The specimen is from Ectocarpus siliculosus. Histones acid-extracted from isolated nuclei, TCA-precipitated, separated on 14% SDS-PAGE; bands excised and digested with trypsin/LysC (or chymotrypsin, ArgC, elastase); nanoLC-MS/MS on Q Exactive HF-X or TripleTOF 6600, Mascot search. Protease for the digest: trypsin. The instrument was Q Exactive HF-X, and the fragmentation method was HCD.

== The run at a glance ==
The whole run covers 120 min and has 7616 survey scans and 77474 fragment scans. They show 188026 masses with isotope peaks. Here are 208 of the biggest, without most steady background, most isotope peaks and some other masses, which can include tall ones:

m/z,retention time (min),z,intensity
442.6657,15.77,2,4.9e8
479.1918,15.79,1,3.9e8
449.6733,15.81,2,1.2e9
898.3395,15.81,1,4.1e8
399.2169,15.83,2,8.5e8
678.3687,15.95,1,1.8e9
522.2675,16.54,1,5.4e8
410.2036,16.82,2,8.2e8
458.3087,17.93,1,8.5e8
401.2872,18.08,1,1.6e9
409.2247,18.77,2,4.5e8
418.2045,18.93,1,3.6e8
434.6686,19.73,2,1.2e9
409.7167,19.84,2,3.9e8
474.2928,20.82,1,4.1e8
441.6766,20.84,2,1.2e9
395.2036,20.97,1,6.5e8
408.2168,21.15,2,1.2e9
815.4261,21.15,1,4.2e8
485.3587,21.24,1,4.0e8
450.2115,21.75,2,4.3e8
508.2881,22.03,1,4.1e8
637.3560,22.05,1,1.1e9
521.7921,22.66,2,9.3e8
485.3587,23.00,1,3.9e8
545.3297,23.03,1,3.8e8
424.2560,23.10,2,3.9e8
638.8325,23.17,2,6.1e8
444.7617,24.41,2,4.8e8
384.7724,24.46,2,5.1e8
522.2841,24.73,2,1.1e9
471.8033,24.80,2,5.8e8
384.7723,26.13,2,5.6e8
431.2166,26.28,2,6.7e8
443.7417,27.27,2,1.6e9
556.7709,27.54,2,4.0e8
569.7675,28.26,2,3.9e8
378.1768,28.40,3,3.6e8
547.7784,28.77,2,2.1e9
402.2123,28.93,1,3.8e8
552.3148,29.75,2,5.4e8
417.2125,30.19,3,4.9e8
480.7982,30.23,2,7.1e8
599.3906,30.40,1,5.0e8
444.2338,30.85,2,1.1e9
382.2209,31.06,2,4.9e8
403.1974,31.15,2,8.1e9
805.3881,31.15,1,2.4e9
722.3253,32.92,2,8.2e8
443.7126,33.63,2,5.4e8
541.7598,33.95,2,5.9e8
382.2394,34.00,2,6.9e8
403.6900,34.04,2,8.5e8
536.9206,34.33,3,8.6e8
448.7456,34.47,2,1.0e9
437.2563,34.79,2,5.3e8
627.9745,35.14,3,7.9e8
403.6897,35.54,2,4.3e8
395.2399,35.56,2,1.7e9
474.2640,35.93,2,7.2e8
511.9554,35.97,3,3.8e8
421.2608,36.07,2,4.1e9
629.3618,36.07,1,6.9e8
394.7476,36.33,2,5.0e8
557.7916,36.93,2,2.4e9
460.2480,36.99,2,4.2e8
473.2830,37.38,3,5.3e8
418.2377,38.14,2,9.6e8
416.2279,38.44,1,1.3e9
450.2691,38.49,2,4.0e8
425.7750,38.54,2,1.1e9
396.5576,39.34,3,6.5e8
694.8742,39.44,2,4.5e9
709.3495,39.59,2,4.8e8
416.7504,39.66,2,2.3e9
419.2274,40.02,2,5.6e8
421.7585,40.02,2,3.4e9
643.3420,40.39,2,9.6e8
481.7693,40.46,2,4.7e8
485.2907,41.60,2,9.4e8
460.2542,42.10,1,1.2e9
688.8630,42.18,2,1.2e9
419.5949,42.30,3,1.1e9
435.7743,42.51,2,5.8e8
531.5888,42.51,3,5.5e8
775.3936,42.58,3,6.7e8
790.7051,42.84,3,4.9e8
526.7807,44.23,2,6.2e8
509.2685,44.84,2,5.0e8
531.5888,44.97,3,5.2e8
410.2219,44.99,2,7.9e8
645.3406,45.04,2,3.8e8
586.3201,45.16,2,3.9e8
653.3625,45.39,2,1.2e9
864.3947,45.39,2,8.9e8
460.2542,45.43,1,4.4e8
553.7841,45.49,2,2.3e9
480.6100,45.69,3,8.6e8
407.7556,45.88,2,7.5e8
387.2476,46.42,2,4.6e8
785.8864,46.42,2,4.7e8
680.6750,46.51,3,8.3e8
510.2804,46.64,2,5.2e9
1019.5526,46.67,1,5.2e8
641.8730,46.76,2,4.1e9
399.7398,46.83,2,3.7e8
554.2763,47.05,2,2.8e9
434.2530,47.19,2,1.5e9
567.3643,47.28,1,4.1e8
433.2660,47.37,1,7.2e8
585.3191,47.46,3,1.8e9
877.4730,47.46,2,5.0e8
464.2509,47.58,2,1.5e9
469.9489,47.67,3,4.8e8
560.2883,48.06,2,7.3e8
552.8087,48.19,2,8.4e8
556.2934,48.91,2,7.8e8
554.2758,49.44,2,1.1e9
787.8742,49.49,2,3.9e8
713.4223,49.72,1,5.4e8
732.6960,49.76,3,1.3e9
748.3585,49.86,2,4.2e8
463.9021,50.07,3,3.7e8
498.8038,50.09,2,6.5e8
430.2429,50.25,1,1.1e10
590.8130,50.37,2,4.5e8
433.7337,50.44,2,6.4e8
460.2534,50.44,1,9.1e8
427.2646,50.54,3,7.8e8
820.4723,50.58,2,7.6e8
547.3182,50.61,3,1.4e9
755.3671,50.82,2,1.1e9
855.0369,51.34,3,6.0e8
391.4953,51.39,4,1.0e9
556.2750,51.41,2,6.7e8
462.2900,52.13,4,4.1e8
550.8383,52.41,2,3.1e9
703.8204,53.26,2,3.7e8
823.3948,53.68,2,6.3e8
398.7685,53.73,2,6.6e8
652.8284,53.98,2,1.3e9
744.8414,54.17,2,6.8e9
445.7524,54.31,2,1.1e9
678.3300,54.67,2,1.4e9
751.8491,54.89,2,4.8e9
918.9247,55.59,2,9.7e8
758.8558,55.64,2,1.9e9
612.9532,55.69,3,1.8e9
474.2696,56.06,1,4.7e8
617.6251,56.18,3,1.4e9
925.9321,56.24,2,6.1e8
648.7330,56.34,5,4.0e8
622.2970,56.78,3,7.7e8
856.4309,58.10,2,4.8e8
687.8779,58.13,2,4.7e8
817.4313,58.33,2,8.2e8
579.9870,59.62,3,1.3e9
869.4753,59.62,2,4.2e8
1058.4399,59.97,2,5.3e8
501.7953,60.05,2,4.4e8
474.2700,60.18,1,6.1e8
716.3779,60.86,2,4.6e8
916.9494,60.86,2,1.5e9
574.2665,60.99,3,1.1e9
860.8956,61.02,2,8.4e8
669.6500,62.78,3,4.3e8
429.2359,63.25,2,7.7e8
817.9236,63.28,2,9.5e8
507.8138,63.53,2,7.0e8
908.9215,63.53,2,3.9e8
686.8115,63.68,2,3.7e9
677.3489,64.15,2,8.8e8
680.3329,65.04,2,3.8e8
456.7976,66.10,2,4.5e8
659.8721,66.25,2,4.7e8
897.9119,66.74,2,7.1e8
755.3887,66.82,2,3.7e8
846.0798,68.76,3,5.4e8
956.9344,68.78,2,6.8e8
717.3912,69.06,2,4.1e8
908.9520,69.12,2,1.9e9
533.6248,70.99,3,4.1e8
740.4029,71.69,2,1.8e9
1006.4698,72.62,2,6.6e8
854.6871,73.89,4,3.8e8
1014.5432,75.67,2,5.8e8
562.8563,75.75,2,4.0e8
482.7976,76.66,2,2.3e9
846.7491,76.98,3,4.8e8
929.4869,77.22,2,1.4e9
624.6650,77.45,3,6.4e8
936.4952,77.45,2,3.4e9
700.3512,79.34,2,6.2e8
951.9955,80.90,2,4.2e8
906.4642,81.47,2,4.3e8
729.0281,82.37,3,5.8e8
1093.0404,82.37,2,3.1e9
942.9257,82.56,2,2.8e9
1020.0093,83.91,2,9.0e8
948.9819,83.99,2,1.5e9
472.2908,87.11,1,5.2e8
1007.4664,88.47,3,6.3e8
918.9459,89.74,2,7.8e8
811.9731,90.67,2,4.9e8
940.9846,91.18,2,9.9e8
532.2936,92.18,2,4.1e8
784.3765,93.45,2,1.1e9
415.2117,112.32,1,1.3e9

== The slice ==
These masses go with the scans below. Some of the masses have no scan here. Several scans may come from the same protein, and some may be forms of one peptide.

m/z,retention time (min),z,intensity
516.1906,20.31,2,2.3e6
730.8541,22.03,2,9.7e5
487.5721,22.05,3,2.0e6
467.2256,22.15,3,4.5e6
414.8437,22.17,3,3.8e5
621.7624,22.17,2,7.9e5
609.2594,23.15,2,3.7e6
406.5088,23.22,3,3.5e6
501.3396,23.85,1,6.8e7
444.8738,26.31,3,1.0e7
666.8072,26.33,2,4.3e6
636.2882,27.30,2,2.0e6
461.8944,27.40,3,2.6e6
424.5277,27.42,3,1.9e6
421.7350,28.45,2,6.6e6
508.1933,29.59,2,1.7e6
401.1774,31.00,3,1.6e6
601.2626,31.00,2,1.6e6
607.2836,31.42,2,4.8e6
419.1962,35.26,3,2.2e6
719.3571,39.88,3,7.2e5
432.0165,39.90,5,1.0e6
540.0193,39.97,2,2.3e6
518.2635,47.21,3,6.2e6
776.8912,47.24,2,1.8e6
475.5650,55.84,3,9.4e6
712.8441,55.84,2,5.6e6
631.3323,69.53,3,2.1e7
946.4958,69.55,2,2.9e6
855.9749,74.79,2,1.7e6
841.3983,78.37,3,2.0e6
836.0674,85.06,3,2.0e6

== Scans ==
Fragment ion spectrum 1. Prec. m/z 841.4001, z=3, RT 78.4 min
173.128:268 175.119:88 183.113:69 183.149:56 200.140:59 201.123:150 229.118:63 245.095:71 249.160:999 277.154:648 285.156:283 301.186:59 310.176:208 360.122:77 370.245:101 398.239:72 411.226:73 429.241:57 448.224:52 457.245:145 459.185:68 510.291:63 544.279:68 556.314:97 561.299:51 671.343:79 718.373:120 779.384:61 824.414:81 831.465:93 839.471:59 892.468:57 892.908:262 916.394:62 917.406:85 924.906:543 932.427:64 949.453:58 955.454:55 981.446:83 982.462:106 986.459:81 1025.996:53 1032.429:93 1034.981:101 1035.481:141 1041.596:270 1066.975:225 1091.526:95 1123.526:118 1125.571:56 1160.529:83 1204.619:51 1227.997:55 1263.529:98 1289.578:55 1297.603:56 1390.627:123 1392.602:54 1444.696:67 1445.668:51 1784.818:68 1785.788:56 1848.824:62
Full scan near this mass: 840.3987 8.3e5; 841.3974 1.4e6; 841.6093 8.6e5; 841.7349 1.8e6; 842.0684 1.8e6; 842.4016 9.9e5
Hits:
1. IYIGNLPM(+15.99)DVTEKDMDDVFYK - very high
Source protein: RRM domain-containing protein (Esi_0000_0324, D8LB97)
Explained peaks:
internal VT-CO: 173.128
internal VT-H2O: 183.113
internal VT: 201.123
internal PM(+15.99): 245.095
a2: 249.160
b2: 277.154
internal IGN: 285.156
y2: 310.176
internal PM(+15.99)D: 360.122
internal IGNL: 398.239
b4-H2O: 429.241
y3: 457.245
b5-NH3: 544.279
y4: 556.314
b5: 561.299
y5: 671.343
y15-CH4SO(2+): 892.908
y15-NH3(2+): 916.394
y7: 917.406
y15(2+): 924.906
y16-CH4SO(2+): 949.453
y16(2+): 981.446
y8: 1032.429
y18-CH4SO(2+): 1034.981
y18-CH4SO(2+) isotope: 1035.481
y18(2+): 1066.975
y19-CH4SO(2+): 1091.526
y19(2+): 1123.526
y9: 1160.529
y10: 1289.578
y11: 1390.627
y15: 1848.824

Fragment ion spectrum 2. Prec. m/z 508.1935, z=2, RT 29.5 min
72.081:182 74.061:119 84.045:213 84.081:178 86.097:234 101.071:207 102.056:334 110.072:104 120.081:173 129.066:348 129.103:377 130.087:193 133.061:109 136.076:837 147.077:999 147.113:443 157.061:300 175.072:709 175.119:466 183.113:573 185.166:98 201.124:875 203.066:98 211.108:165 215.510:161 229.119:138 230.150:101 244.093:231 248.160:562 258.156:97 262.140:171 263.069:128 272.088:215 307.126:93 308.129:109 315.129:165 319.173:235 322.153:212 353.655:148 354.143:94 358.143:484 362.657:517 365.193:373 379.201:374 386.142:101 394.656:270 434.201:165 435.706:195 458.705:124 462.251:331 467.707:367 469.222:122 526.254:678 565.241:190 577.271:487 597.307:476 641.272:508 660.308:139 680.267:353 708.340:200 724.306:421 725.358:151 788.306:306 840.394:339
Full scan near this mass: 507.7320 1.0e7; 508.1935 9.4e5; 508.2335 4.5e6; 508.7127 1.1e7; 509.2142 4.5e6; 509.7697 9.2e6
Hits:
1. DGYDMDGSR - high
Source protein: RRM domain-containing protein (Esi_0000_0324, D8LB97)
Explained peaks:
immonium Y: 136.076
y1: 175.119
y3: 319.173
y4: 434.201
y5: 565.241
y6: 680.267

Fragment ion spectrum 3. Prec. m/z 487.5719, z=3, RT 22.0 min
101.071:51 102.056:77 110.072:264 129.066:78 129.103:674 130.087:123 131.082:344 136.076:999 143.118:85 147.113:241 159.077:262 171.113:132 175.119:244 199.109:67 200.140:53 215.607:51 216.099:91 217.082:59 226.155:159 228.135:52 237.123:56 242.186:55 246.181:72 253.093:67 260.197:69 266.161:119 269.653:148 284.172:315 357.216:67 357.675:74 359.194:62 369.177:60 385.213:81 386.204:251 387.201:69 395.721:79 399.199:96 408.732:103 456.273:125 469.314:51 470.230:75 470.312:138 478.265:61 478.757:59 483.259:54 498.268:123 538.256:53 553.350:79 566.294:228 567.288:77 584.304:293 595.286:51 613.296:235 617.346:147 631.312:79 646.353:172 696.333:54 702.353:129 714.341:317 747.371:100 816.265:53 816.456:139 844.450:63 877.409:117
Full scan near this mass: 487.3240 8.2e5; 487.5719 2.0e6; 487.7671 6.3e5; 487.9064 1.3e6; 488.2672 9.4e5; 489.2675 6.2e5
Hits:
1. KAGEPTYTDVDHK - very high
Source protein: RRM domain-containing protein (Esi_0000_0324, D8LB97)
Explained peaks:
internal AG-CO: 101.071
immonium E: 102.056
immonium H: 110.072
internal AG: 129.066
y1-H2O: 129.103
y1-NH3: 130.087
immonium Y: 136.076
y1: 147.113
internal PT-CO: 171.113
internal PT: 199.109
b2: 200.140
internal TD: 217.082
internal DH: 253.093
y2-H2O: 266.161
y2: 284.172
y6(2+): 357.675
b4-NH3: 369.177
b4: 386.204
y3: 399.199
b5: 483.259
y4: 498.268
y9(2+): 538.256
b6-H2O: 566.294
b6: 584.304
y5-H2O: 595.286
y5: 613.296
y6-H2O: 696.333
y6: 714.341
b7: 747.371
y7: 877.409

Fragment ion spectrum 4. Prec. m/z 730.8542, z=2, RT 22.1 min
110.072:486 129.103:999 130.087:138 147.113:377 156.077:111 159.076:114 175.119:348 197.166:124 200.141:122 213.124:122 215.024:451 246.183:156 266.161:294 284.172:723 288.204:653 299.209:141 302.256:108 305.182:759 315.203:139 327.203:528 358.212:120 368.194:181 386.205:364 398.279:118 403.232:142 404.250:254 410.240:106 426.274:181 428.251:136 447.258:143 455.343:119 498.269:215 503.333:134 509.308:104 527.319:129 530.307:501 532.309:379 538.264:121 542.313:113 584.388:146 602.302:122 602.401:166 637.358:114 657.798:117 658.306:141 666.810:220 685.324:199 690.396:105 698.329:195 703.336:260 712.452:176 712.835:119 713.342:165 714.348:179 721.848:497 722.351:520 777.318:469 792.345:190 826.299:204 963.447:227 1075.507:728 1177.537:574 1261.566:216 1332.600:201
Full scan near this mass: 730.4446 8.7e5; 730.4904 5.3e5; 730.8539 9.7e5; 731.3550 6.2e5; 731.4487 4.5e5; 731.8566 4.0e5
Same neutral mass as scan 3, at another charge and at about the same time. The peaks in common include scan 3's b2, b4, y1, y2, y4, y6 and y9(2+).
Hits:
1. KAGEPTYTDVDHK - very high
Source protein: RRM domain-containing protein (Esi_0000_0324, D8LB97)
Explained peaks:
immonium H: 110.072
y1-H2O: 129.103
y1-NH3: 130.087
y1: 147.113
b2: 200.141
y2-H2O: 266.161
y2: 284.172
a4: 358.212
b4-H2O: 368.194
b4: 386.205
y4: 498.269
y9(2+): 538.264
b12(2+): 657.798
y12-NH3(2+): 658.306
y12(2+): 666.810
y6: 714.348
parent-H2O(2+): 721.848
parent-NH3(2+): 722.351
b9: 963.447
y9: 1075.507
b11: 1177.537
y11: 1261.566
y12: 1332.600

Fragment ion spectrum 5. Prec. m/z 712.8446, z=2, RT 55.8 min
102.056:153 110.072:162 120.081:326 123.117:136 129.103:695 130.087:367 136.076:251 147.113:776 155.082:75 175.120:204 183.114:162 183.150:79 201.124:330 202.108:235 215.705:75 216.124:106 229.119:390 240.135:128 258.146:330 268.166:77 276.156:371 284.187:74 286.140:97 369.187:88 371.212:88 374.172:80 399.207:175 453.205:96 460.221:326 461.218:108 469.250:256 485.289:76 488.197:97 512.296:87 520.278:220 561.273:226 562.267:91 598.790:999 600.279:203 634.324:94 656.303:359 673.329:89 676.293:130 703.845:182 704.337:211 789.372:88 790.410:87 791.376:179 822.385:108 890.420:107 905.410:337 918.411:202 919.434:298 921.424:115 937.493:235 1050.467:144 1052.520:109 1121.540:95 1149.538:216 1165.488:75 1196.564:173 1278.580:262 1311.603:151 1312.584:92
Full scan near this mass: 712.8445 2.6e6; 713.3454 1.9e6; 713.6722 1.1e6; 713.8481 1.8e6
Hits:
1. LDGSDFRNPFEK - very high
Source protein: RRM domain-containing protein (Esi_0000_0324, D8LB97)
Explained peaks:
immonium E: 102.056
immonium F: 120.081
y1-H2O: 129.103
y1-NH3: 130.087
y1: 147.113
a2: 201.124
b2: 229.119
a3: 258.146
y2: 276.156
b3: 286.140
internal PFE: 374.172
b8(2+): 453.205
y7(2+): 469.250
b5: 488.197
y4: 520.278
y9-H2O(2+): 561.273
y10(2+): 598.790
y5: 634.324
y11(2+): 656.303
parent-H2O(2+): 703.845
parent-NH3(2+): 704.337
b7: 791.376
b8: 905.410
y7: 937.493
y8: 1052.520
y9-H2O: 1121.540
b10: 1149.538
y10: 1196.564
b11: 1278.580
y11: 1311.603

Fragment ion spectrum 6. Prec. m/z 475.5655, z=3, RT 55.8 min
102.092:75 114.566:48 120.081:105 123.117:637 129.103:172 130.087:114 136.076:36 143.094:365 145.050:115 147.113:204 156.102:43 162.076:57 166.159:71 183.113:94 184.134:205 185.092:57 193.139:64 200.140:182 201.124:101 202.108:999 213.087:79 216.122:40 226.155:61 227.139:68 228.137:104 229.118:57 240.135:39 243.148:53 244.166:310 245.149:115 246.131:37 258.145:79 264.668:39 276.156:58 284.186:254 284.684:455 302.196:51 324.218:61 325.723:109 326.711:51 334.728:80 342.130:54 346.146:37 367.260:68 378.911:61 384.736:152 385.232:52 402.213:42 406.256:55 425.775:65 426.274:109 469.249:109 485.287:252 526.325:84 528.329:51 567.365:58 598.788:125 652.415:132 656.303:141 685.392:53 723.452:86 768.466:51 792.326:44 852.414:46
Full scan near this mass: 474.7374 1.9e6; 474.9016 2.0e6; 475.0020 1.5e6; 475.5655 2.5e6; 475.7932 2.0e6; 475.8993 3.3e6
The same neutral mass as scan 5, at another charge and at about the same time. Shared peaks include scan 5's b2, y1, y2, y7(2+), y10(2+) and y11(2+).
Hits:
1. LDGSDFRNPFEK - high
Source protein: RRM domain-containing protein (Esi_0000_0324, D8LB97)
Explained peaks:
immonium F: 120.081
y1-H2O: 129.103
y1-NH3: 130.087
y1: 147.113
a2: 201.124
b2: 229.118
a3: 258.145
y2: 276.156
y7(2+): 469.249
y10(2+): 598.788
y11(2+): 656.303

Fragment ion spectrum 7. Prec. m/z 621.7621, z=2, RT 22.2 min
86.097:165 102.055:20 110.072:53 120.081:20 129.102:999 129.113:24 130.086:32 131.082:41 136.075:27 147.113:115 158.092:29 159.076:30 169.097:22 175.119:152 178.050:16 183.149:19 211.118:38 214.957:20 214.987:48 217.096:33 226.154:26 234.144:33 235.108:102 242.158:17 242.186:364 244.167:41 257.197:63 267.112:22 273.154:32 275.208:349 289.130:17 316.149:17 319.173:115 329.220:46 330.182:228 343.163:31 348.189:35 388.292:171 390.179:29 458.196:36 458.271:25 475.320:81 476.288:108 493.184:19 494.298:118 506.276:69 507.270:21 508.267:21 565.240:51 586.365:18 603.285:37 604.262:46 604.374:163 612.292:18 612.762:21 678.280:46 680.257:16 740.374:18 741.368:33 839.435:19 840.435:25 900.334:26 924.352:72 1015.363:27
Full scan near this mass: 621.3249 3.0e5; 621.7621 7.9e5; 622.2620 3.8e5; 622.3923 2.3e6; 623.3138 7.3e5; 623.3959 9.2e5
Relative to scan 2, this peptide measures about 227.14 Da heavier. Recurring here: scan 2's y1, y3, y5 and y6.
Hits:
1. ARDGYDMDGSR - high
Source protein: RRM domain-containing protein (Esi_0000_0324, D8LB97)
Explained peaks:
immonium R: 129.113
immonium Y: 136.075
y1-NH3: 158.092
y1: 175.119
b2-NH3: 211.118
y3: 319.173
y5: 565.240
parent-H2O(2+): 612.762
b6: 678.280
y6: 680.257
y8: 900.334
b8: 924.352
y9: 1015.363

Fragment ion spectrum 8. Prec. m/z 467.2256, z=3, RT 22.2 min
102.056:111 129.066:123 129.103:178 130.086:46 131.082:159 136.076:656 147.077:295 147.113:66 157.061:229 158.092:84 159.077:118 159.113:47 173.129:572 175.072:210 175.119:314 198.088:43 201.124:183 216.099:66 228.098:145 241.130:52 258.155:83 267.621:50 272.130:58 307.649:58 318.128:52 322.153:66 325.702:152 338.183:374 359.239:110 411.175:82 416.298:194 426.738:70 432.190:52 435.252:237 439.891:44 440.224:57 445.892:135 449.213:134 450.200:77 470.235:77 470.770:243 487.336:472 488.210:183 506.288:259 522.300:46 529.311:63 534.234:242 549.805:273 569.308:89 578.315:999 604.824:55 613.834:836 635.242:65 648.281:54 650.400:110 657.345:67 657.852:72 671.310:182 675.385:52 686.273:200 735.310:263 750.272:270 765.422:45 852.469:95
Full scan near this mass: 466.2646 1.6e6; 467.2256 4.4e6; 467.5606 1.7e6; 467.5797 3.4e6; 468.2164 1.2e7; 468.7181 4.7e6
Hits:
1. TRDDM(+15.99)DYALRK - very high
Source protein: RRM domain-containing protein (Esi_0000_0324, D8LB97)
Explained peaks:
y1-H2O: 129.103
y1-NH3: 130.086
immonium Y: 136.076
y1: 147.113
b2-NH3: 241.130
b2: 258.155
b5(2+): 318.128
y5(2+): 325.702
y3: 416.298
parent-CH4SO(3+): 445.892
y4: 487.336
b4: 488.210
b5: 635.242
y5: 650.400
b6-CH4SO: 686.273
b6: 750.272
y6: 765.422

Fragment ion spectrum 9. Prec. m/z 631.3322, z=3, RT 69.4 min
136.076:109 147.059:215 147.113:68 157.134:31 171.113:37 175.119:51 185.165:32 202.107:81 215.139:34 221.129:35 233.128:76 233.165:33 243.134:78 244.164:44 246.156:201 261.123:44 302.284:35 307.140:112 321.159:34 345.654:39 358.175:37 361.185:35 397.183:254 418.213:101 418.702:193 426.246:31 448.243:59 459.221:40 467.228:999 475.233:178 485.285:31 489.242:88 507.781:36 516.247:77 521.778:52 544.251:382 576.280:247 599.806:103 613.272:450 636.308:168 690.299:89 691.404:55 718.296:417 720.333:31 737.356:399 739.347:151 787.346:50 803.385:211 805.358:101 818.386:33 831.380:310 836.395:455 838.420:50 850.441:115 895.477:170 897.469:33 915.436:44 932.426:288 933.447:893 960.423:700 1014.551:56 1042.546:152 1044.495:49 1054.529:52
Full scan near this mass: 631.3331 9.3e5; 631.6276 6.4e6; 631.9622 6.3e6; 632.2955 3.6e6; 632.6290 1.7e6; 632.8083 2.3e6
Hits:
1. TPARPPAFGFITFQDAR - very high
Source protein: RRM domain-containing protein (Esi_0000_0324, D8LB97)
Explained peaks:
a2: 171.113
y1: 175.119
y2: 246.156
y3: 361.185
b4: 426.246
b9(2+): 448.243
y4: 489.242
b10(2+): 521.778
y5: 636.308
y6-NH3: 720.333
y6: 737.356
y7: 850.441
b9: 895.477
a10: 1014.551
b10: 1042.546
y9: 1054.529

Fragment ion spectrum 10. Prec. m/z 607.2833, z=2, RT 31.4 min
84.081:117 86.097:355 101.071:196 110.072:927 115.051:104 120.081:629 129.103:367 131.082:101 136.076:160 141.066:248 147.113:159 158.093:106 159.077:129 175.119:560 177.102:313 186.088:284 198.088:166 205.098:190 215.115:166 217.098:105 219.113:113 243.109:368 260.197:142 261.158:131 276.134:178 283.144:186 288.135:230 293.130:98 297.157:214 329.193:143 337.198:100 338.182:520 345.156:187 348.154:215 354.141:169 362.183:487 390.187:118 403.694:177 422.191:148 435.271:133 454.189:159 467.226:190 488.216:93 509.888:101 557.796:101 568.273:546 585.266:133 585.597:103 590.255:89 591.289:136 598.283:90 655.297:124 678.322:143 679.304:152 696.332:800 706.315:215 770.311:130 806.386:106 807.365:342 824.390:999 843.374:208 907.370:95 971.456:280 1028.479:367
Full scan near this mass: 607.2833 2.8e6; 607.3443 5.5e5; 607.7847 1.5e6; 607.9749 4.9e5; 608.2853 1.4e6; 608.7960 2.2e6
Hits:
1. GGAGFQQTEYR - very high
Source protein: RRM domain-containing protein (Esi_0000_0324, D8LB97)
Explained peaks:
immonium Q: 101.071
b2: 115.051
immonium F: 120.081
immonium Y: 136.076
a3: 158.093
y1: 175.119
internal GF-CO: 177.102
b3: 186.088
internal GF: 205.098
a4: 215.115
b4: 243.109
internal FQ: 276.134
y2: 338.182
y6-H2O(2+): 403.694
y3: 467.226
y4: 568.273
parent-H2O(2+): 598.283
y5-H2O: 678.322
y5-NH3: 679.304
y5: 696.332
y6-H2O: 806.386
y6-NH3: 807.365
y6: 824.390
y7: 971.456
y8: 1028.479

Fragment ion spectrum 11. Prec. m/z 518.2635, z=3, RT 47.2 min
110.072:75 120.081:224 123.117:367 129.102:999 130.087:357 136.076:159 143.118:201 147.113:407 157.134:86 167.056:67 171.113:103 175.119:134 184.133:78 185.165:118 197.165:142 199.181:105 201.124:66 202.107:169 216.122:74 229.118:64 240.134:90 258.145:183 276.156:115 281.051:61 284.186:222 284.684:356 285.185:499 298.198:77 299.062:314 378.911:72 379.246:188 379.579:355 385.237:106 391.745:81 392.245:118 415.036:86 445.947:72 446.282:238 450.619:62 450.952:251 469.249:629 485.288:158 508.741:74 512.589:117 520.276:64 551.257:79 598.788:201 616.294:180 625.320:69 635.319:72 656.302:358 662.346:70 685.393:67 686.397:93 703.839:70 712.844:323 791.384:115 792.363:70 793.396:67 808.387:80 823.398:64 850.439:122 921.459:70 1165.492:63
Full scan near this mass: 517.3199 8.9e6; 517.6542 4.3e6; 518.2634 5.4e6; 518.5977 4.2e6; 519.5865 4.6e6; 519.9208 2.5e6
Compared with scan 6, the neutral mass is about 128.09 Da heavier. Recurring here: scan 6's y1, y2, y7(2+), y10(2+) and y11(2+).
Hits:
1. KLDGSDFRNPFEK - very high
Source protein: RRM domain-containing protein (Esi_0000_0324, D8LB97)
Explained peaks:
immonium F: 120.081
y1-H2O: 129.102
y1-NH3: 130.087
y1: 147.113
y2-H2O: 258.145
y2: 276.156
y7(2+): 469.249
b9-NH3(2+): 508.741
parent-NH3(3+): 512.589
y4: 520.276
y10(2+): 598.788
b6: 616.294
y11(2+): 656.302
b12(2+): 703.839
y12(2+): 712.844

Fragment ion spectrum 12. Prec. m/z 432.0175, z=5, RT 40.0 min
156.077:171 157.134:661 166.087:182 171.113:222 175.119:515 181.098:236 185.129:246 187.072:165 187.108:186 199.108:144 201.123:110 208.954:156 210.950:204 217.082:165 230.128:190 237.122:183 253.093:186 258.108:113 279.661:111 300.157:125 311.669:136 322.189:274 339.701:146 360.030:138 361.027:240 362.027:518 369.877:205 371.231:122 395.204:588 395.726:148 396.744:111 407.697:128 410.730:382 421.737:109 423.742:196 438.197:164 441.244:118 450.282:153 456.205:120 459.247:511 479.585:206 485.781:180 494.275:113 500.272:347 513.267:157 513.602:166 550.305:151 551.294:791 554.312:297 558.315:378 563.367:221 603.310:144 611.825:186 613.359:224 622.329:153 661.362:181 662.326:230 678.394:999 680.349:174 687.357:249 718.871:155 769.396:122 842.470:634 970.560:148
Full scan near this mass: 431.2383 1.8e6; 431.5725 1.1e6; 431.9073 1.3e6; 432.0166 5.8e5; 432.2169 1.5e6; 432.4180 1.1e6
Hits:
1. AGEPTYTDVDHKGGGIVHFR - very high
Source protein: RRM domain-containing protein (Esi_0000_0324, D8LB97)
Explained peaks:
y1: 175.119
y3(2+): 230.128
b3: 258.108
y4(2+): 279.661
y2: 322.189
y10(3+): 369.877
y8(2+): 421.737
b5-H2O: 438.197
y12(3+): 441.244
b5: 456.205
y3: 459.247
y13(3+): 479.585
y9(2+): 485.781
y14(3+): 513.267
y14(3+) isotope: 513.602
y10(2+): 554.312
y4: 558.315
y11-NH3(2+): 603.310
y11(2+): 611.825
y12(2+): 661.362
y13(2+): 718.871
y14(2+): 769.396
y8: 842.470
y9: 970.560
Further peaks fit a co-eluting peptide: KELEIQGVGYR (3+, m/z 431.24): b3 371.231, y3 395.204, y4 494.275, b4 500.272, y5 551.294, b5 613.359

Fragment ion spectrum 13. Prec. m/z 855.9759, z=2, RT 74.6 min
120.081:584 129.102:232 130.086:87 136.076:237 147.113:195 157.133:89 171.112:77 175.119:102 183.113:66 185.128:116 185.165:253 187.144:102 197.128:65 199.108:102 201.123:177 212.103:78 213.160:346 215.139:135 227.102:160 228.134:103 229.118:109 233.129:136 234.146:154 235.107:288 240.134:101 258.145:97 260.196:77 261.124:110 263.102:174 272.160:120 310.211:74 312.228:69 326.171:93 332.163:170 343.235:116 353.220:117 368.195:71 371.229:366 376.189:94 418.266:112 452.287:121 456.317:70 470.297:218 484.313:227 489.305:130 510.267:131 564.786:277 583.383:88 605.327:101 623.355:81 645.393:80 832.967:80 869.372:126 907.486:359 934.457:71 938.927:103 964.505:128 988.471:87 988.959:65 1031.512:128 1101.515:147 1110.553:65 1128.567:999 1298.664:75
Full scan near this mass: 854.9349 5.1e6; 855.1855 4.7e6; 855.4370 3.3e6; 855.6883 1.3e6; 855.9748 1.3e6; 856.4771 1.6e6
Hits:
1. VIVTGLPPSASWQDLK - very high
Source protein: RRM domain-containing protein (Esi_0000_0324, D8LB97)
Explained peaks:
y1-H2O: 129.102
y1-NH3: 130.086
y1: 147.113
a2: 185.165
b2: 213.160
internal VTG-H2O: 240.134
internal VTG: 258.145
y2: 260.196
internal TGL: 272.160
b3: 312.228
internal IVTG: 371.229
b5-H2O: 452.287
b5: 470.297
y10(2+): 564.786
b6: 583.383
y8: 934.457
y9: 1031.512
y10-H2O: 1110.553
y10: 1128.567
y12: 1298.664

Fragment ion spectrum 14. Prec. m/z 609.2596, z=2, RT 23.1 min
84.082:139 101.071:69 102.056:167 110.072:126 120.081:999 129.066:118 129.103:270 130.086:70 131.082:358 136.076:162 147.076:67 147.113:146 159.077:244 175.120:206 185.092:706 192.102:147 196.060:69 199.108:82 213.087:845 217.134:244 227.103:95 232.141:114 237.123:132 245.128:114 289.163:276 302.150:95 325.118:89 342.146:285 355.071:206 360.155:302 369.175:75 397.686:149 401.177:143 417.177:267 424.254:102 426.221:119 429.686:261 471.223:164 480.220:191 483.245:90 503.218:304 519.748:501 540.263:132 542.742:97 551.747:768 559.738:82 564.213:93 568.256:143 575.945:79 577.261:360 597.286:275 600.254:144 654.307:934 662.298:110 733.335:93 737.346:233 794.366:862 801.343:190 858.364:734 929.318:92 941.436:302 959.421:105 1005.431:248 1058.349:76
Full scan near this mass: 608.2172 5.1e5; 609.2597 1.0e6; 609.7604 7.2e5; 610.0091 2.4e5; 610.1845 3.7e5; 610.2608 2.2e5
Hits:
1. DPFGM(+15.99)GGGGHGGR - very high
Source protein: RRM domain-containing protein (Esi_0000_0324, D8LB97)
Explained peaks:
immonium H: 110.072
immonium F: 120.081
y1: 175.120
a2: 185.092
b2: 213.087
internal PF-CO: 217.134
y2: 232.141
internal PF: 245.128
y3: 289.163
internal PFG: 302.150
b3-H2O: 342.146
b3: 360.155
y9-CH4SO(2+): 369.175
y10-CH4SO(2+): 397.686
y9(2+): 401.177
b4: 417.177
y4: 426.221
y10(2+): 429.686
y11-CH4SO(2+): 471.223
y5: 483.245
y11(2+): 503.218
y12-CH4SO(2+): 519.748
y6: 540.263
y12(2+): 551.747
b5: 564.213
parent-CH4SO(2+): 577.261
y7: 597.286
parent-H2O(2+): 600.254
y8: 654.307
y9-CH4SO: 737.346
y10-CH4SO: 794.366
y9: 801.343
y10: 858.364
y11-CH4SO: 941.436
y11: 1005.431

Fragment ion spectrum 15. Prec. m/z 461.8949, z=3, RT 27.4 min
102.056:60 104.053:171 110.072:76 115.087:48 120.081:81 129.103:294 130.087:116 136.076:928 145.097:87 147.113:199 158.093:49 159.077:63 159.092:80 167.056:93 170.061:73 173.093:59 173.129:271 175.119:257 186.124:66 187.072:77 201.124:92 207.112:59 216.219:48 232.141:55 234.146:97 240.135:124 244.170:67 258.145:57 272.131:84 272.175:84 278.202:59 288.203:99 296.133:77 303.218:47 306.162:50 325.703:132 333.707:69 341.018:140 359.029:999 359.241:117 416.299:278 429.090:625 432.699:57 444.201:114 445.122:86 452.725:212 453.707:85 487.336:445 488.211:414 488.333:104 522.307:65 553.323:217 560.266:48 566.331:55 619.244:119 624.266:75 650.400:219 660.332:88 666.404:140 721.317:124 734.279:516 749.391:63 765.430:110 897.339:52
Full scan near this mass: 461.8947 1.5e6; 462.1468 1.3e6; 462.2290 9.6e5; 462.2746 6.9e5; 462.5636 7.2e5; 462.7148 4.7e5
Compared with scan 8, this peptide measures about 15.99 Da lighter. The peaks in common include scan 8's b4, y1, y3, y4, y5, y5(2+) and y6. Shifted by that mass: scan 8's b6 to 734.279.
Hits:
1. TRDDMDYALRK - very high
Source protein: RRM domain-containing protein (Esi_0000_0324, D8LB97)
Explained peaks:
immonium M: 104.053
y1-H2O: 129.103
y1-NH3: 130.087
immonium Y: 136.076
y1: 147.113
y4(2+): 244.170
y2: 303.218
y5(2+): 325.703
y3: 416.299
y4: 487.336
b4: 488.211
y5: 650.400
b6: 734.279
y6: 765.430
b7: 897.339

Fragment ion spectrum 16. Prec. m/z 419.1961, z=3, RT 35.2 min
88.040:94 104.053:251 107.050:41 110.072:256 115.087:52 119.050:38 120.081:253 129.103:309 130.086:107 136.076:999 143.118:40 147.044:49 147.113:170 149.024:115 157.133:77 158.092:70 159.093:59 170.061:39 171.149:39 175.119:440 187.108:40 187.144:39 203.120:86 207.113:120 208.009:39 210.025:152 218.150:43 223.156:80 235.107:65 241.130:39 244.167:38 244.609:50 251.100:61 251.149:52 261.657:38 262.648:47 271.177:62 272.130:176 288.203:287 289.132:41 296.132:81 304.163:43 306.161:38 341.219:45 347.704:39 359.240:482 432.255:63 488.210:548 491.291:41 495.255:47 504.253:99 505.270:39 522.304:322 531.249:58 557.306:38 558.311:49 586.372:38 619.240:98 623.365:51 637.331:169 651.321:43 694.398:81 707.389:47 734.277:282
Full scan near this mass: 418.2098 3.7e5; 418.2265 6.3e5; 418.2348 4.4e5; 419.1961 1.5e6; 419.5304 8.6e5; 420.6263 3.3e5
Against scan 15, this peptide measures about 128.10 Da lighter. Shared peaks include scan 15's b4 and b6. Moved by the same mass, divided by the ion's charge: that scan's y2 to 175.119 (y1 here), y3 to 288.203 (y2 here), y4 to 359.240 (y3 here), y5 to 522.304 (y4 here), y5(2+) to 261.657 (y4(2+) here).
Hits:
1. TRDDMDYALR - very high
Source protein: RRM domain-containing protein (Esi_0000_0324, D8LB97)
Explained peaks:
immonium D: 88.040
immonium M: 104.053
immonium Y: 136.076
y1-NH3: 158.092
y1: 175.119
internal YA-CO: 207.113
internal YA: 235.107
b2-NH3: 241.130
b4(2+): 244.609
y4(2+): 261.657
y2-NH3: 271.177
y2: 288.203
y3: 359.240
b4: 488.210
y4: 522.304
y5: 637.331
b6: 734.277

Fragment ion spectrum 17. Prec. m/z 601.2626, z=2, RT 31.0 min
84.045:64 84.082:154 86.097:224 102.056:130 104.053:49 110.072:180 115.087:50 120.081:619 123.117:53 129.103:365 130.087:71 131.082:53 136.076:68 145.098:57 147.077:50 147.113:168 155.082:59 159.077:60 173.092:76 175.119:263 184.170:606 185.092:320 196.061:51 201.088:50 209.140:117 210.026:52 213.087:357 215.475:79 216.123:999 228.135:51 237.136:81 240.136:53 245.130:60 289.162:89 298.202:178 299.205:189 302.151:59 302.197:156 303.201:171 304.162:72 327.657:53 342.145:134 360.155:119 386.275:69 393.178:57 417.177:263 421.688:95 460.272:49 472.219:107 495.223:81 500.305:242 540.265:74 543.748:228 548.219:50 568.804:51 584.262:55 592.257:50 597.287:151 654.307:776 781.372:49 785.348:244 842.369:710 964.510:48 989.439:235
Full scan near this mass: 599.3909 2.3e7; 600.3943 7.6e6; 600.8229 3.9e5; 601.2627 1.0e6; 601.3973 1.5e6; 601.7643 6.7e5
Compared with scan 14, the neutral mass is about 15.99 Da lighter. Shared peaks include that scan's b2, b3, b4, y1, y3, y6, y7 and y8. Shifted by that mass, divided by the ion's charge: scan 14's b5 to 548.219, y9 to 785.348, y9(2+) to 393.178, y10 to 842.369, y10(2+) to 421.688.
Hits:
1. DPFGMGGGGHGGR - very high
Source protein: RRM domain-containing protein (Esi_0000_0324, D8LB97)
Explained peaks:
immonium M: 104.053
immonium H: 110.072
immonium F: 120.081
y1: 175.119
a2: 185.092
b2: 213.087
internal PF: 245.130
y3: 289.162
internal PFG: 302.151
y8(2+): 327.657
b3-H2O: 342.145
b3: 360.155
y9(2+): 393.178
b4: 417.177
y10(2+): 421.688
y11(2+): 495.223
y6: 540.265
y12(2+): 543.748
b5: 548.219
parent-H2O(2+): 592.257
y7: 597.287
y8: 654.307
y9: 785.348
y10: 842.369
y11: 989.439

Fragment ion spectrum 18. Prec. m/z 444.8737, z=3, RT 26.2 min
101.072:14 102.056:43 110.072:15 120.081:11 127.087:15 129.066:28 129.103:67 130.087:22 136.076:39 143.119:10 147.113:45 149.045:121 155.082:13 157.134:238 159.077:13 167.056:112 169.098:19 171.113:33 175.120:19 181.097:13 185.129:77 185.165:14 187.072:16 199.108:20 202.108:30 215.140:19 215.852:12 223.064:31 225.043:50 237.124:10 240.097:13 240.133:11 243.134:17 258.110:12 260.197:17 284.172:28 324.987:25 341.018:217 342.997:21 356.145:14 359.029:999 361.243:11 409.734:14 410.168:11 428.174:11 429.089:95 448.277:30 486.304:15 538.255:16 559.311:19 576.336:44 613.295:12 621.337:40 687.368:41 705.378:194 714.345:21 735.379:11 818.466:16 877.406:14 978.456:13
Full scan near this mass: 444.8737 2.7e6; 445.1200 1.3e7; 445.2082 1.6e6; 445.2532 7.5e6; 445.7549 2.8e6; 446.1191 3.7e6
Against scan 4, this peptide measures about 128.09 Da lighter. Recurring here: that scan's y1, y2, y6 and y9(2+). Moved by the same mass: scan 4's b4 to 258.110 (b3 here).
Hits:
1. AGEPTYTDVDHK - high
Source protein: RRM domain-containing protein (Esi_0000_0324, D8LB97)
Explained peaks:
a2: 101.072
immonium E: 102.056
immonium H: 110.072
b2: 129.066
y1-H2O: 129.103
y1-NH3: 130.087
immonium Y: 136.076
y1: 147.113
b3-H2O: 240.097
b3: 258.110
y2: 284.172
y9(2+): 538.255
y5: 613.295
y6: 714.345
y7: 877.406
y8: 978.456

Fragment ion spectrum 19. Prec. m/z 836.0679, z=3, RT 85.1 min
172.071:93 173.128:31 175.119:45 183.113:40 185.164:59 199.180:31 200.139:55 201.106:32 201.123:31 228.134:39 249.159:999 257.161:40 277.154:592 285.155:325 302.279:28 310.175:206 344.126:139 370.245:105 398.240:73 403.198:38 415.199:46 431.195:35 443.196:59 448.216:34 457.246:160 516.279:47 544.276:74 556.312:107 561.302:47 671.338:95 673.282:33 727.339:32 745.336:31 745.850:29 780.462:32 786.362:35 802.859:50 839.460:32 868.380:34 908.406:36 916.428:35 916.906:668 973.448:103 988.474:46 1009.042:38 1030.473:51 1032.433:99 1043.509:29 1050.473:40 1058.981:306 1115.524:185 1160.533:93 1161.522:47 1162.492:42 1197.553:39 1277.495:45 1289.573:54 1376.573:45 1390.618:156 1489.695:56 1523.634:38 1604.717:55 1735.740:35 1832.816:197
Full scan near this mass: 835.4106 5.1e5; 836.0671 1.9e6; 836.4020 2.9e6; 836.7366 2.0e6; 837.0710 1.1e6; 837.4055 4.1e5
Compared with scan 1, the neutral mass is about 16.00 Da lighter. Shared peaks include that scan's y2, y3, y4, y5, y8, y9, y10 and y11. Moved by the same mass, divided by the ion's charge: scan 1's y15 to 1832.816, y15(2+) to 916.906, y16(2+) to 973.448, y18(2+) to 1058.981, y19(2+) to 1115.524.
Hits:
1. IYIGNLPMDVTEKDMDDVFYK - very high
Source protein: RRM domain-containing protein (Esi_0000_0324, D8LB97)
Explained peaks:
internal GN: 172.071
internal VT-CO: 173.128
internal VT-H2O: 183.113
internal NL-CO: 200.139
internal VT: 201.123
internal NL: 228.134
a2: 249.159
b2: 277.154
internal IGN: 285.155
y2: 310.175
internal PMD: 344.126
internal IGNL: 398.240
internal PMDV: 443.196
internal YIGN: 448.216
y3: 457.246
b5-NH3: 544.276
y4: 556.312
b5: 561.302
y5: 671.338
internal PMDVTE: 673.282
y6: 786.362
y13(2+): 802.859
y14(2+): 868.380
y15(2+): 916.906
y16(2+): 973.448
y17(2+): 1030.473
y8: 1032.433
y18-NH3(2+): 1050.473
y18(2+): 1058.981
y19(2+): 1115.524
y9: 1160.533
y10: 1289.573
y11: 1390.618
y12: 1489.695
y13: 1604.717
y14: 1735.740
y15: 1832.816

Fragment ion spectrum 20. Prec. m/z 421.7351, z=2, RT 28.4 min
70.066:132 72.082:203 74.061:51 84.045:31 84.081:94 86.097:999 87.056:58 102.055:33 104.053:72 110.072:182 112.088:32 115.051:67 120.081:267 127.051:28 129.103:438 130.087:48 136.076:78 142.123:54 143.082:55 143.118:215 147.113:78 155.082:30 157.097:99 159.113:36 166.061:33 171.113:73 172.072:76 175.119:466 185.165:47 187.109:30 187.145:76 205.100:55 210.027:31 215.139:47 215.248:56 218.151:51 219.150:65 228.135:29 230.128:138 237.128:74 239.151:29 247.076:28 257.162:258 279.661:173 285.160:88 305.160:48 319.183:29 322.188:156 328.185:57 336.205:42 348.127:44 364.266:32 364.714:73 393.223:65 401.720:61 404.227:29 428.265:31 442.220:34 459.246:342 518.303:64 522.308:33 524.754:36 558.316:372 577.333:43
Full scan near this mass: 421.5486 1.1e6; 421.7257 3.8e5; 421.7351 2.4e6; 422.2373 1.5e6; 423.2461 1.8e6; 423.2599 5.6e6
Compared with scan 12, the neutral mass is about 1313.60 Da lighter. Recurring here: scan 12's y1, y2, y3, y4 and y4(2+).
Hits:
1. GGGIVHFR - very high
Source protein: RRM domain-containing protein (Esi_0000_0324, D8LB97)
Explained peaks:
immonium V: 72.082
immonium L/I: 86.097
a2: 87.056
immonium H: 110.072
immonium R-NH3: 112.088
b2: 115.051
immonium F: 120.081
internal GI-CO: 143.118
internal GI: 171.113
b3: 172.072
y1: 175.119
internal GGI: 228.135
y4(2+): 279.661
y2-NH3: 305.160
y2: 322.188
y5(2+): 336.205
y6(2+): 364.714
y7(2+): 393.223
y3-NH3: 442.220
y3: 459.246
y4: 558.316

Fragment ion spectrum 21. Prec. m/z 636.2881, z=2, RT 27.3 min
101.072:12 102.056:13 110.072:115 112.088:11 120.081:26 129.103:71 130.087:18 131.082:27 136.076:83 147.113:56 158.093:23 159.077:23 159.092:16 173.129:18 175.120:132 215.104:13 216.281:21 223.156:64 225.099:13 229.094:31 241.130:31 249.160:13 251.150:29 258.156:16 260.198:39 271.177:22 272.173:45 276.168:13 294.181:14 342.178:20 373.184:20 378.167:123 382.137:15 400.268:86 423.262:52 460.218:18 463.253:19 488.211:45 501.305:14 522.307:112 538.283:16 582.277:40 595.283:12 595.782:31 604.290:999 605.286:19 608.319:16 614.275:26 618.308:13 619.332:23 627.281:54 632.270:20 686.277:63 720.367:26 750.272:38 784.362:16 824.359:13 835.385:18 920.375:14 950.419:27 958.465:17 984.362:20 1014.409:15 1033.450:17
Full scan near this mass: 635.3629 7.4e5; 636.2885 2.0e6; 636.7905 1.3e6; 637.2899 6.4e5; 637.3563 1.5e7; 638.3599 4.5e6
Compared with scan 16, the neutral mass is about 16.00 Da heavier. Shared peaks include that scan's b4, y1 and y4. Moved by the same mass: that scan's b6 to 750.272.
Hits:
1. TRDDM(+15.99)DYALR - very high
Source protein: RRM domain-containing protein (Esi_0000_0324, D8LB97)
Explained peaks:
immonium R-NH3: 112.088
immonium Y: 136.076
y1-NH3: 158.093
y1: 175.120
b2-NH3: 241.130
b2: 258.156
y2-NH3: 271.177
b3: 373.184
a4: 460.218
b4: 488.211
y4: 522.307
parent-CH4SO(2+): 604.290
parent-H2O(2+): 627.281
b6-CH4SO: 686.277
y6-CH4SO: 720.367
b6: 750.272
y6: 784.362
b8-CH4SO: 920.375
y8-CH4SO: 950.419
b8: 984.362
y8: 1014.409

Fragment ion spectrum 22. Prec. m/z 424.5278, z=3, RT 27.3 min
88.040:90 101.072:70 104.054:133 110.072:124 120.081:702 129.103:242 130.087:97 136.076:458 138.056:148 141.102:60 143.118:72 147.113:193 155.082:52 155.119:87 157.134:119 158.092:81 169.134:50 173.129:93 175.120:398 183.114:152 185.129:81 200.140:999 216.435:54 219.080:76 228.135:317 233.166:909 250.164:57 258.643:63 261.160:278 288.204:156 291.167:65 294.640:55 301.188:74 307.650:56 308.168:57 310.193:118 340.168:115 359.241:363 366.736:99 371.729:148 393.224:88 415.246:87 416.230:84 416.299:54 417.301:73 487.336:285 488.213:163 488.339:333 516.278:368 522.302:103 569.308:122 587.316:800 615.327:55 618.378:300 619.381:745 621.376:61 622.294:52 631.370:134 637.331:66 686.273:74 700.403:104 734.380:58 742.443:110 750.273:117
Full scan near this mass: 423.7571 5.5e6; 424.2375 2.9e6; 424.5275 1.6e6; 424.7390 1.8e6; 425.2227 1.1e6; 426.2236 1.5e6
Same neutral mass as scan 21, at another charge and at about the same time. Shared peaks include that scan's b4, b6, y1 and y4.
Hits:
1. TRDDM(+15.99)DYALR - very high
Source protein: RRM domain-containing protein (Esi_0000_0324, D8LB97)
Explained peaks:
immonium D: 88.040
immonium M: 104.054
immonium Y: 136.076
y1-NH3: 158.092
y1: 175.120
y2: 288.204
y3: 359.241
b4: 488.213
y4: 522.302
y5: 637.331
b6-CH4SO: 686.273
b6: 750.273
Further peaks fit a co-eluting peptide: FIAPQGSK (2+, m/z 424.24): y1 147.113, b2 261.160, y3 291.167, y5 516.278, y6 587.316, y7 700.403

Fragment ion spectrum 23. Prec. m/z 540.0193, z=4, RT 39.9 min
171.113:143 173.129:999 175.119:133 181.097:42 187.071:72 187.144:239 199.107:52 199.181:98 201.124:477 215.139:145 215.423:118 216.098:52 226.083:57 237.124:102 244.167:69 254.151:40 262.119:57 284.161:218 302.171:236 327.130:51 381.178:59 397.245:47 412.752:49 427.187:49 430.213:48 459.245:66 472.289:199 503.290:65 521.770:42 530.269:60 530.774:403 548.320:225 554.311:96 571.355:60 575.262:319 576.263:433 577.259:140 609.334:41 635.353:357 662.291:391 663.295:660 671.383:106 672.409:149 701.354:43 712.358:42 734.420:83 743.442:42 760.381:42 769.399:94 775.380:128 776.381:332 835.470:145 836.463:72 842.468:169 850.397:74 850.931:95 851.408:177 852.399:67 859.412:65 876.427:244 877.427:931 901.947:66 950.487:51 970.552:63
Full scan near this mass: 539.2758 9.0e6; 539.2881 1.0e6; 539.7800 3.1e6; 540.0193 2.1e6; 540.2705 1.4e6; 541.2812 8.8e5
Hits:
1. AGEPTYTDVDHKGGGIVHFR picked at isotope +1 - high
Source protein: RRM domain-containing protein (Esi_0000_0324, D8LB97)
Explained peaks:
y1: 175.119
y3: 459.245
y10(2+): 554.311
y14-H2O(2+): 760.381
y14(2+): 769.399
y8: 842.468
y15(2+): 850.931
y9: 970.552

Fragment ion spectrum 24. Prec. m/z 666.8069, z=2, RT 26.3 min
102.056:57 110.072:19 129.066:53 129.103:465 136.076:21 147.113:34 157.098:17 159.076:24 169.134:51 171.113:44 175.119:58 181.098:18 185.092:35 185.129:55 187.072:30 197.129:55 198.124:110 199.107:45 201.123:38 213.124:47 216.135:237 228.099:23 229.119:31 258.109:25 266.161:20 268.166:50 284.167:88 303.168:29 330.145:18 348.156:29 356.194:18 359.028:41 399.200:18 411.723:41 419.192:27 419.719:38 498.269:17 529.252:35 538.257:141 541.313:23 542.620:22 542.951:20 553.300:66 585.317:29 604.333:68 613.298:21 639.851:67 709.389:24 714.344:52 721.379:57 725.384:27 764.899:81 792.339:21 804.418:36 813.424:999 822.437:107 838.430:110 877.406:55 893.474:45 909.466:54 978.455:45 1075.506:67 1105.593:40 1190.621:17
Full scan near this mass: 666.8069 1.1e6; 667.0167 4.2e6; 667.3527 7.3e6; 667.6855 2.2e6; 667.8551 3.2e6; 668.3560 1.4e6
Same neutral mass as scan 18, in a different charge state and at about the same time. Shared peaks include scan 18's b2, b3, y1, y5, y6, y7, y8 and y9(2+).
Hits:
1. AGEPTYTDVDHK - very high
Source protein: RRM domain-containing protein (Esi_0000_0324, D8LB97)
Explained peaks:
immonium E: 102.056
immonium H: 110.072
b2: 129.066
y1-H2O: 129.103
immonium Y: 136.076
y1: 147.113
b3: 258.109
y2-H2O: 266.161
y3: 399.200
y4: 498.269
y9-H2O(2+): 529.252
y9(2+): 538.257
y5: 613.298
y6: 714.344
y7: 877.406
y8: 978.455
y9: 1075.506

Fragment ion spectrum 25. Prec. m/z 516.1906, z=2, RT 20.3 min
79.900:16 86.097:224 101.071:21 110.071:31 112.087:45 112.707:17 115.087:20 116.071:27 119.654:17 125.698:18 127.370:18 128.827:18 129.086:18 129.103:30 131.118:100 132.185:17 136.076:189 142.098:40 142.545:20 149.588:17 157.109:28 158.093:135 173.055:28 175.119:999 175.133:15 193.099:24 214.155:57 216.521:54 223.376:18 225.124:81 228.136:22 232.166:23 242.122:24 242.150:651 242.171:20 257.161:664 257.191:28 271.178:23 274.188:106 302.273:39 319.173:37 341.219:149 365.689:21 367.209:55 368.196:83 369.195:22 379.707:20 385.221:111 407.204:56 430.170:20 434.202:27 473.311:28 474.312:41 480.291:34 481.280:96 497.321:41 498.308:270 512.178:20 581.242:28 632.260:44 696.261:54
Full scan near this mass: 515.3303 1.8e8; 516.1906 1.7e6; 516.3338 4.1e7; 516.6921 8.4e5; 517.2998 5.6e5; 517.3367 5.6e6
Against scan 2, this peptide measures about 15.99 Da heavier. Shared peaks include that scan's y1, y3 and y4. Shifted by that mass: that scan's y5 to 581.242, y6 to 696.261.
Hits:
1. DGYDM(+15.99)DGSR - very high
Source protein: RRM domain-containing protein (Esi_0000_0324, D8LB97)
Explained peaks:
immonium R-NH3: 112.087
immonium Y: 136.076
y1-H2O: 157.109
y1-NH3: 158.093
b2: 173.055
y1: 175.119
y3: 319.173
y7(2+): 430.170
y4: 434.202
y5: 581.242
y6: 696.261

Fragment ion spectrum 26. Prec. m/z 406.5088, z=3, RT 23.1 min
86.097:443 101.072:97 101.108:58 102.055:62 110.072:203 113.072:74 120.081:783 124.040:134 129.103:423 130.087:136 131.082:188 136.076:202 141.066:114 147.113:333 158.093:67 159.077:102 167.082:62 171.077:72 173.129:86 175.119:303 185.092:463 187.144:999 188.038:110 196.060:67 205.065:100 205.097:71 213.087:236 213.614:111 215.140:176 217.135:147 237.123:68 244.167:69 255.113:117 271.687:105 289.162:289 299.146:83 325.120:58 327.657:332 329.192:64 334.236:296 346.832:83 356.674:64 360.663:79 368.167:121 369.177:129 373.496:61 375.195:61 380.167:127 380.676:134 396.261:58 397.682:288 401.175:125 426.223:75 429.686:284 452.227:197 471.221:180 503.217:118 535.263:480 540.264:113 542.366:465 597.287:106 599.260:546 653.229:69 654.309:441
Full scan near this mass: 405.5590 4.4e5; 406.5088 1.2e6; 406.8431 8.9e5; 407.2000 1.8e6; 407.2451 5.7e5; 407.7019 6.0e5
The same neutral mass as scan 14, in a different charge state and at about the same time. The peaks in common include that scan's y3, y4, y6, y7, y8, y9(2+), y10(2+) and y11(2+).
Hits:
1. DPFGM(+15.99)GGGGHGGR - very high
Source protein: RRM domain-containing protein (Esi_0000_0324, D8LB97)
Explained peaks:
immonium H: 110.072
immonium F: 120.081
y1-NH3: 158.093
y1: 175.119
a2: 185.092
b2: 213.087
y4(2+): 213.614
y3: 289.162
y7(2+): 299.146
y8(2+): 327.657
y12(3+): 368.167
y9-CH4SO(2+): 369.177
y9(2+): 401.175
y4: 426.223
y10(2+): 429.686
y11-CH4SO(2+): 471.221
y11(2+): 503.217
y6: 540.264
y7: 597.287
y8: 654.309

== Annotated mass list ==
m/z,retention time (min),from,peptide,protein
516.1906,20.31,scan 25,DGYDM(+15.99)DGSR,RRM domain-containing protein (D8LB97)
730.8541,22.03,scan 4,KAGEPTYTDVDHK,RRM domain-containing protein (D8LB97)
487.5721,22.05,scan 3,KAGEPTYTDVDHK,RRM domain-containing protein (D8LB97)
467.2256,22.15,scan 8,TRDDM(+15.99)DYALRK,RRM domain-containing protein (D8LB97)
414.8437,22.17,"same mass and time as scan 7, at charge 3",ARDGYDMDGSR,RRM domain-containing protein (D8LB97)
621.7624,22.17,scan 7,ARDGYDMDGSR,RRM domain-containing protein (D8LB97)
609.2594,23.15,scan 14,DPFGM(+15.99)GGGGHGGR,RRM domain-containing protein (D8LB97)
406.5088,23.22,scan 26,DPFGM(+15.99)GGGGHGGR,RRM domain-containing protein (D8LB97)
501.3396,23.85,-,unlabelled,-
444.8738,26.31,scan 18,AGEPTYTDVDHK,RRM domain-containing protein (D8LB97)
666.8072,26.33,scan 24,AGEPTYTDVDHK,RRM domain-containing protein (D8LB97)
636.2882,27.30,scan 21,TRDDM(+15.99)DYALR,RRM domain-containing protein (D8LB97)
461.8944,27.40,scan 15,TRDDMDYALRK,RRM domain-containing protein (D8LB97)
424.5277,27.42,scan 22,TRDDM(+15.99)DYALR,RRM domain-containing protein (D8LB97)
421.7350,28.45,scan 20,GGGIVHFR,RRM domain-containing protein (D8LB97)
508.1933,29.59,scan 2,DGYDMDGSR,RRM domain-containing protein (D8LB97)
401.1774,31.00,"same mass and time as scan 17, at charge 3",DPFGMGGGGHGGR,RRM domain-containing protein (D8LB97)
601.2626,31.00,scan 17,DPFGMGGGGHGGR,RRM domain-containing protein (D8LB97)
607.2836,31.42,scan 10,GGAGFQQTEYR,RRM domain-containing protein (D8LB97)
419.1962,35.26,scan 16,TRDDMDYALR,RRM domain-containing protein (D8LB97)
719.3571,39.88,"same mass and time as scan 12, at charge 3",AGEPTYTDVDHKGGGIVHFR,RRM domain-containing protein (D8LB97)
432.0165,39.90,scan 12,AGEPTYTDVDHKGGGIVHFR,RRM domain-containing protein (D8LB97)
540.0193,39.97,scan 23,AGEPTYTDVDHKGGGIVHFR picked at isotope +1,RRM domain-containing protein (D8LB97)
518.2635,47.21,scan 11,KLDGSDFRNPFEK,RRM domain-containing protein (D8LB97)
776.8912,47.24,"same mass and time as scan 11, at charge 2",KLDGSDFRNPFEK,RRM domain-containing protein (D8LB97)
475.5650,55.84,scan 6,LDGSDFRNPFEK,RRM domain-containing protein (D8LB97)
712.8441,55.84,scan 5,LDGSDFRNPFEK,RRM domain-containing protein (D8LB97)
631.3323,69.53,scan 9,TPARPPAFGFITFQDAR,RRM domain-containing protein (D8LB97)
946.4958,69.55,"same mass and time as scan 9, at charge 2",TPARPPAFGFITFQDAR,RRM domain-containing protein (D8LB97)
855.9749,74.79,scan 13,VIVTGLPPSASWQDLK,RRM domain-containing protein (D8LB97)
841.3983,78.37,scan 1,IYIGNLPM(+15.99)DVTEKDMDDVFYK,RRM domain-containing protein (D8LB97)
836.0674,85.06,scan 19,IYIGNLPMDVTEKDMDDVFYK,RRM domain-containing protein (D8LB97)

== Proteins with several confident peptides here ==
- Scans 1, 2, 3, 4, 5, 6, 7, 8, 9, 10, 11, 12, 13, 14, 15, 16, 17, 18, 19, 20, 21, 22, 23, 24, 25 and 26: 15 peptides of RRM domain-containing protein (Esi_0000_0324, D8LB97). These scans cover residues 4-24, 35-51, 59-69, 80-92, 108-134 and 139-182 of its 330 residues.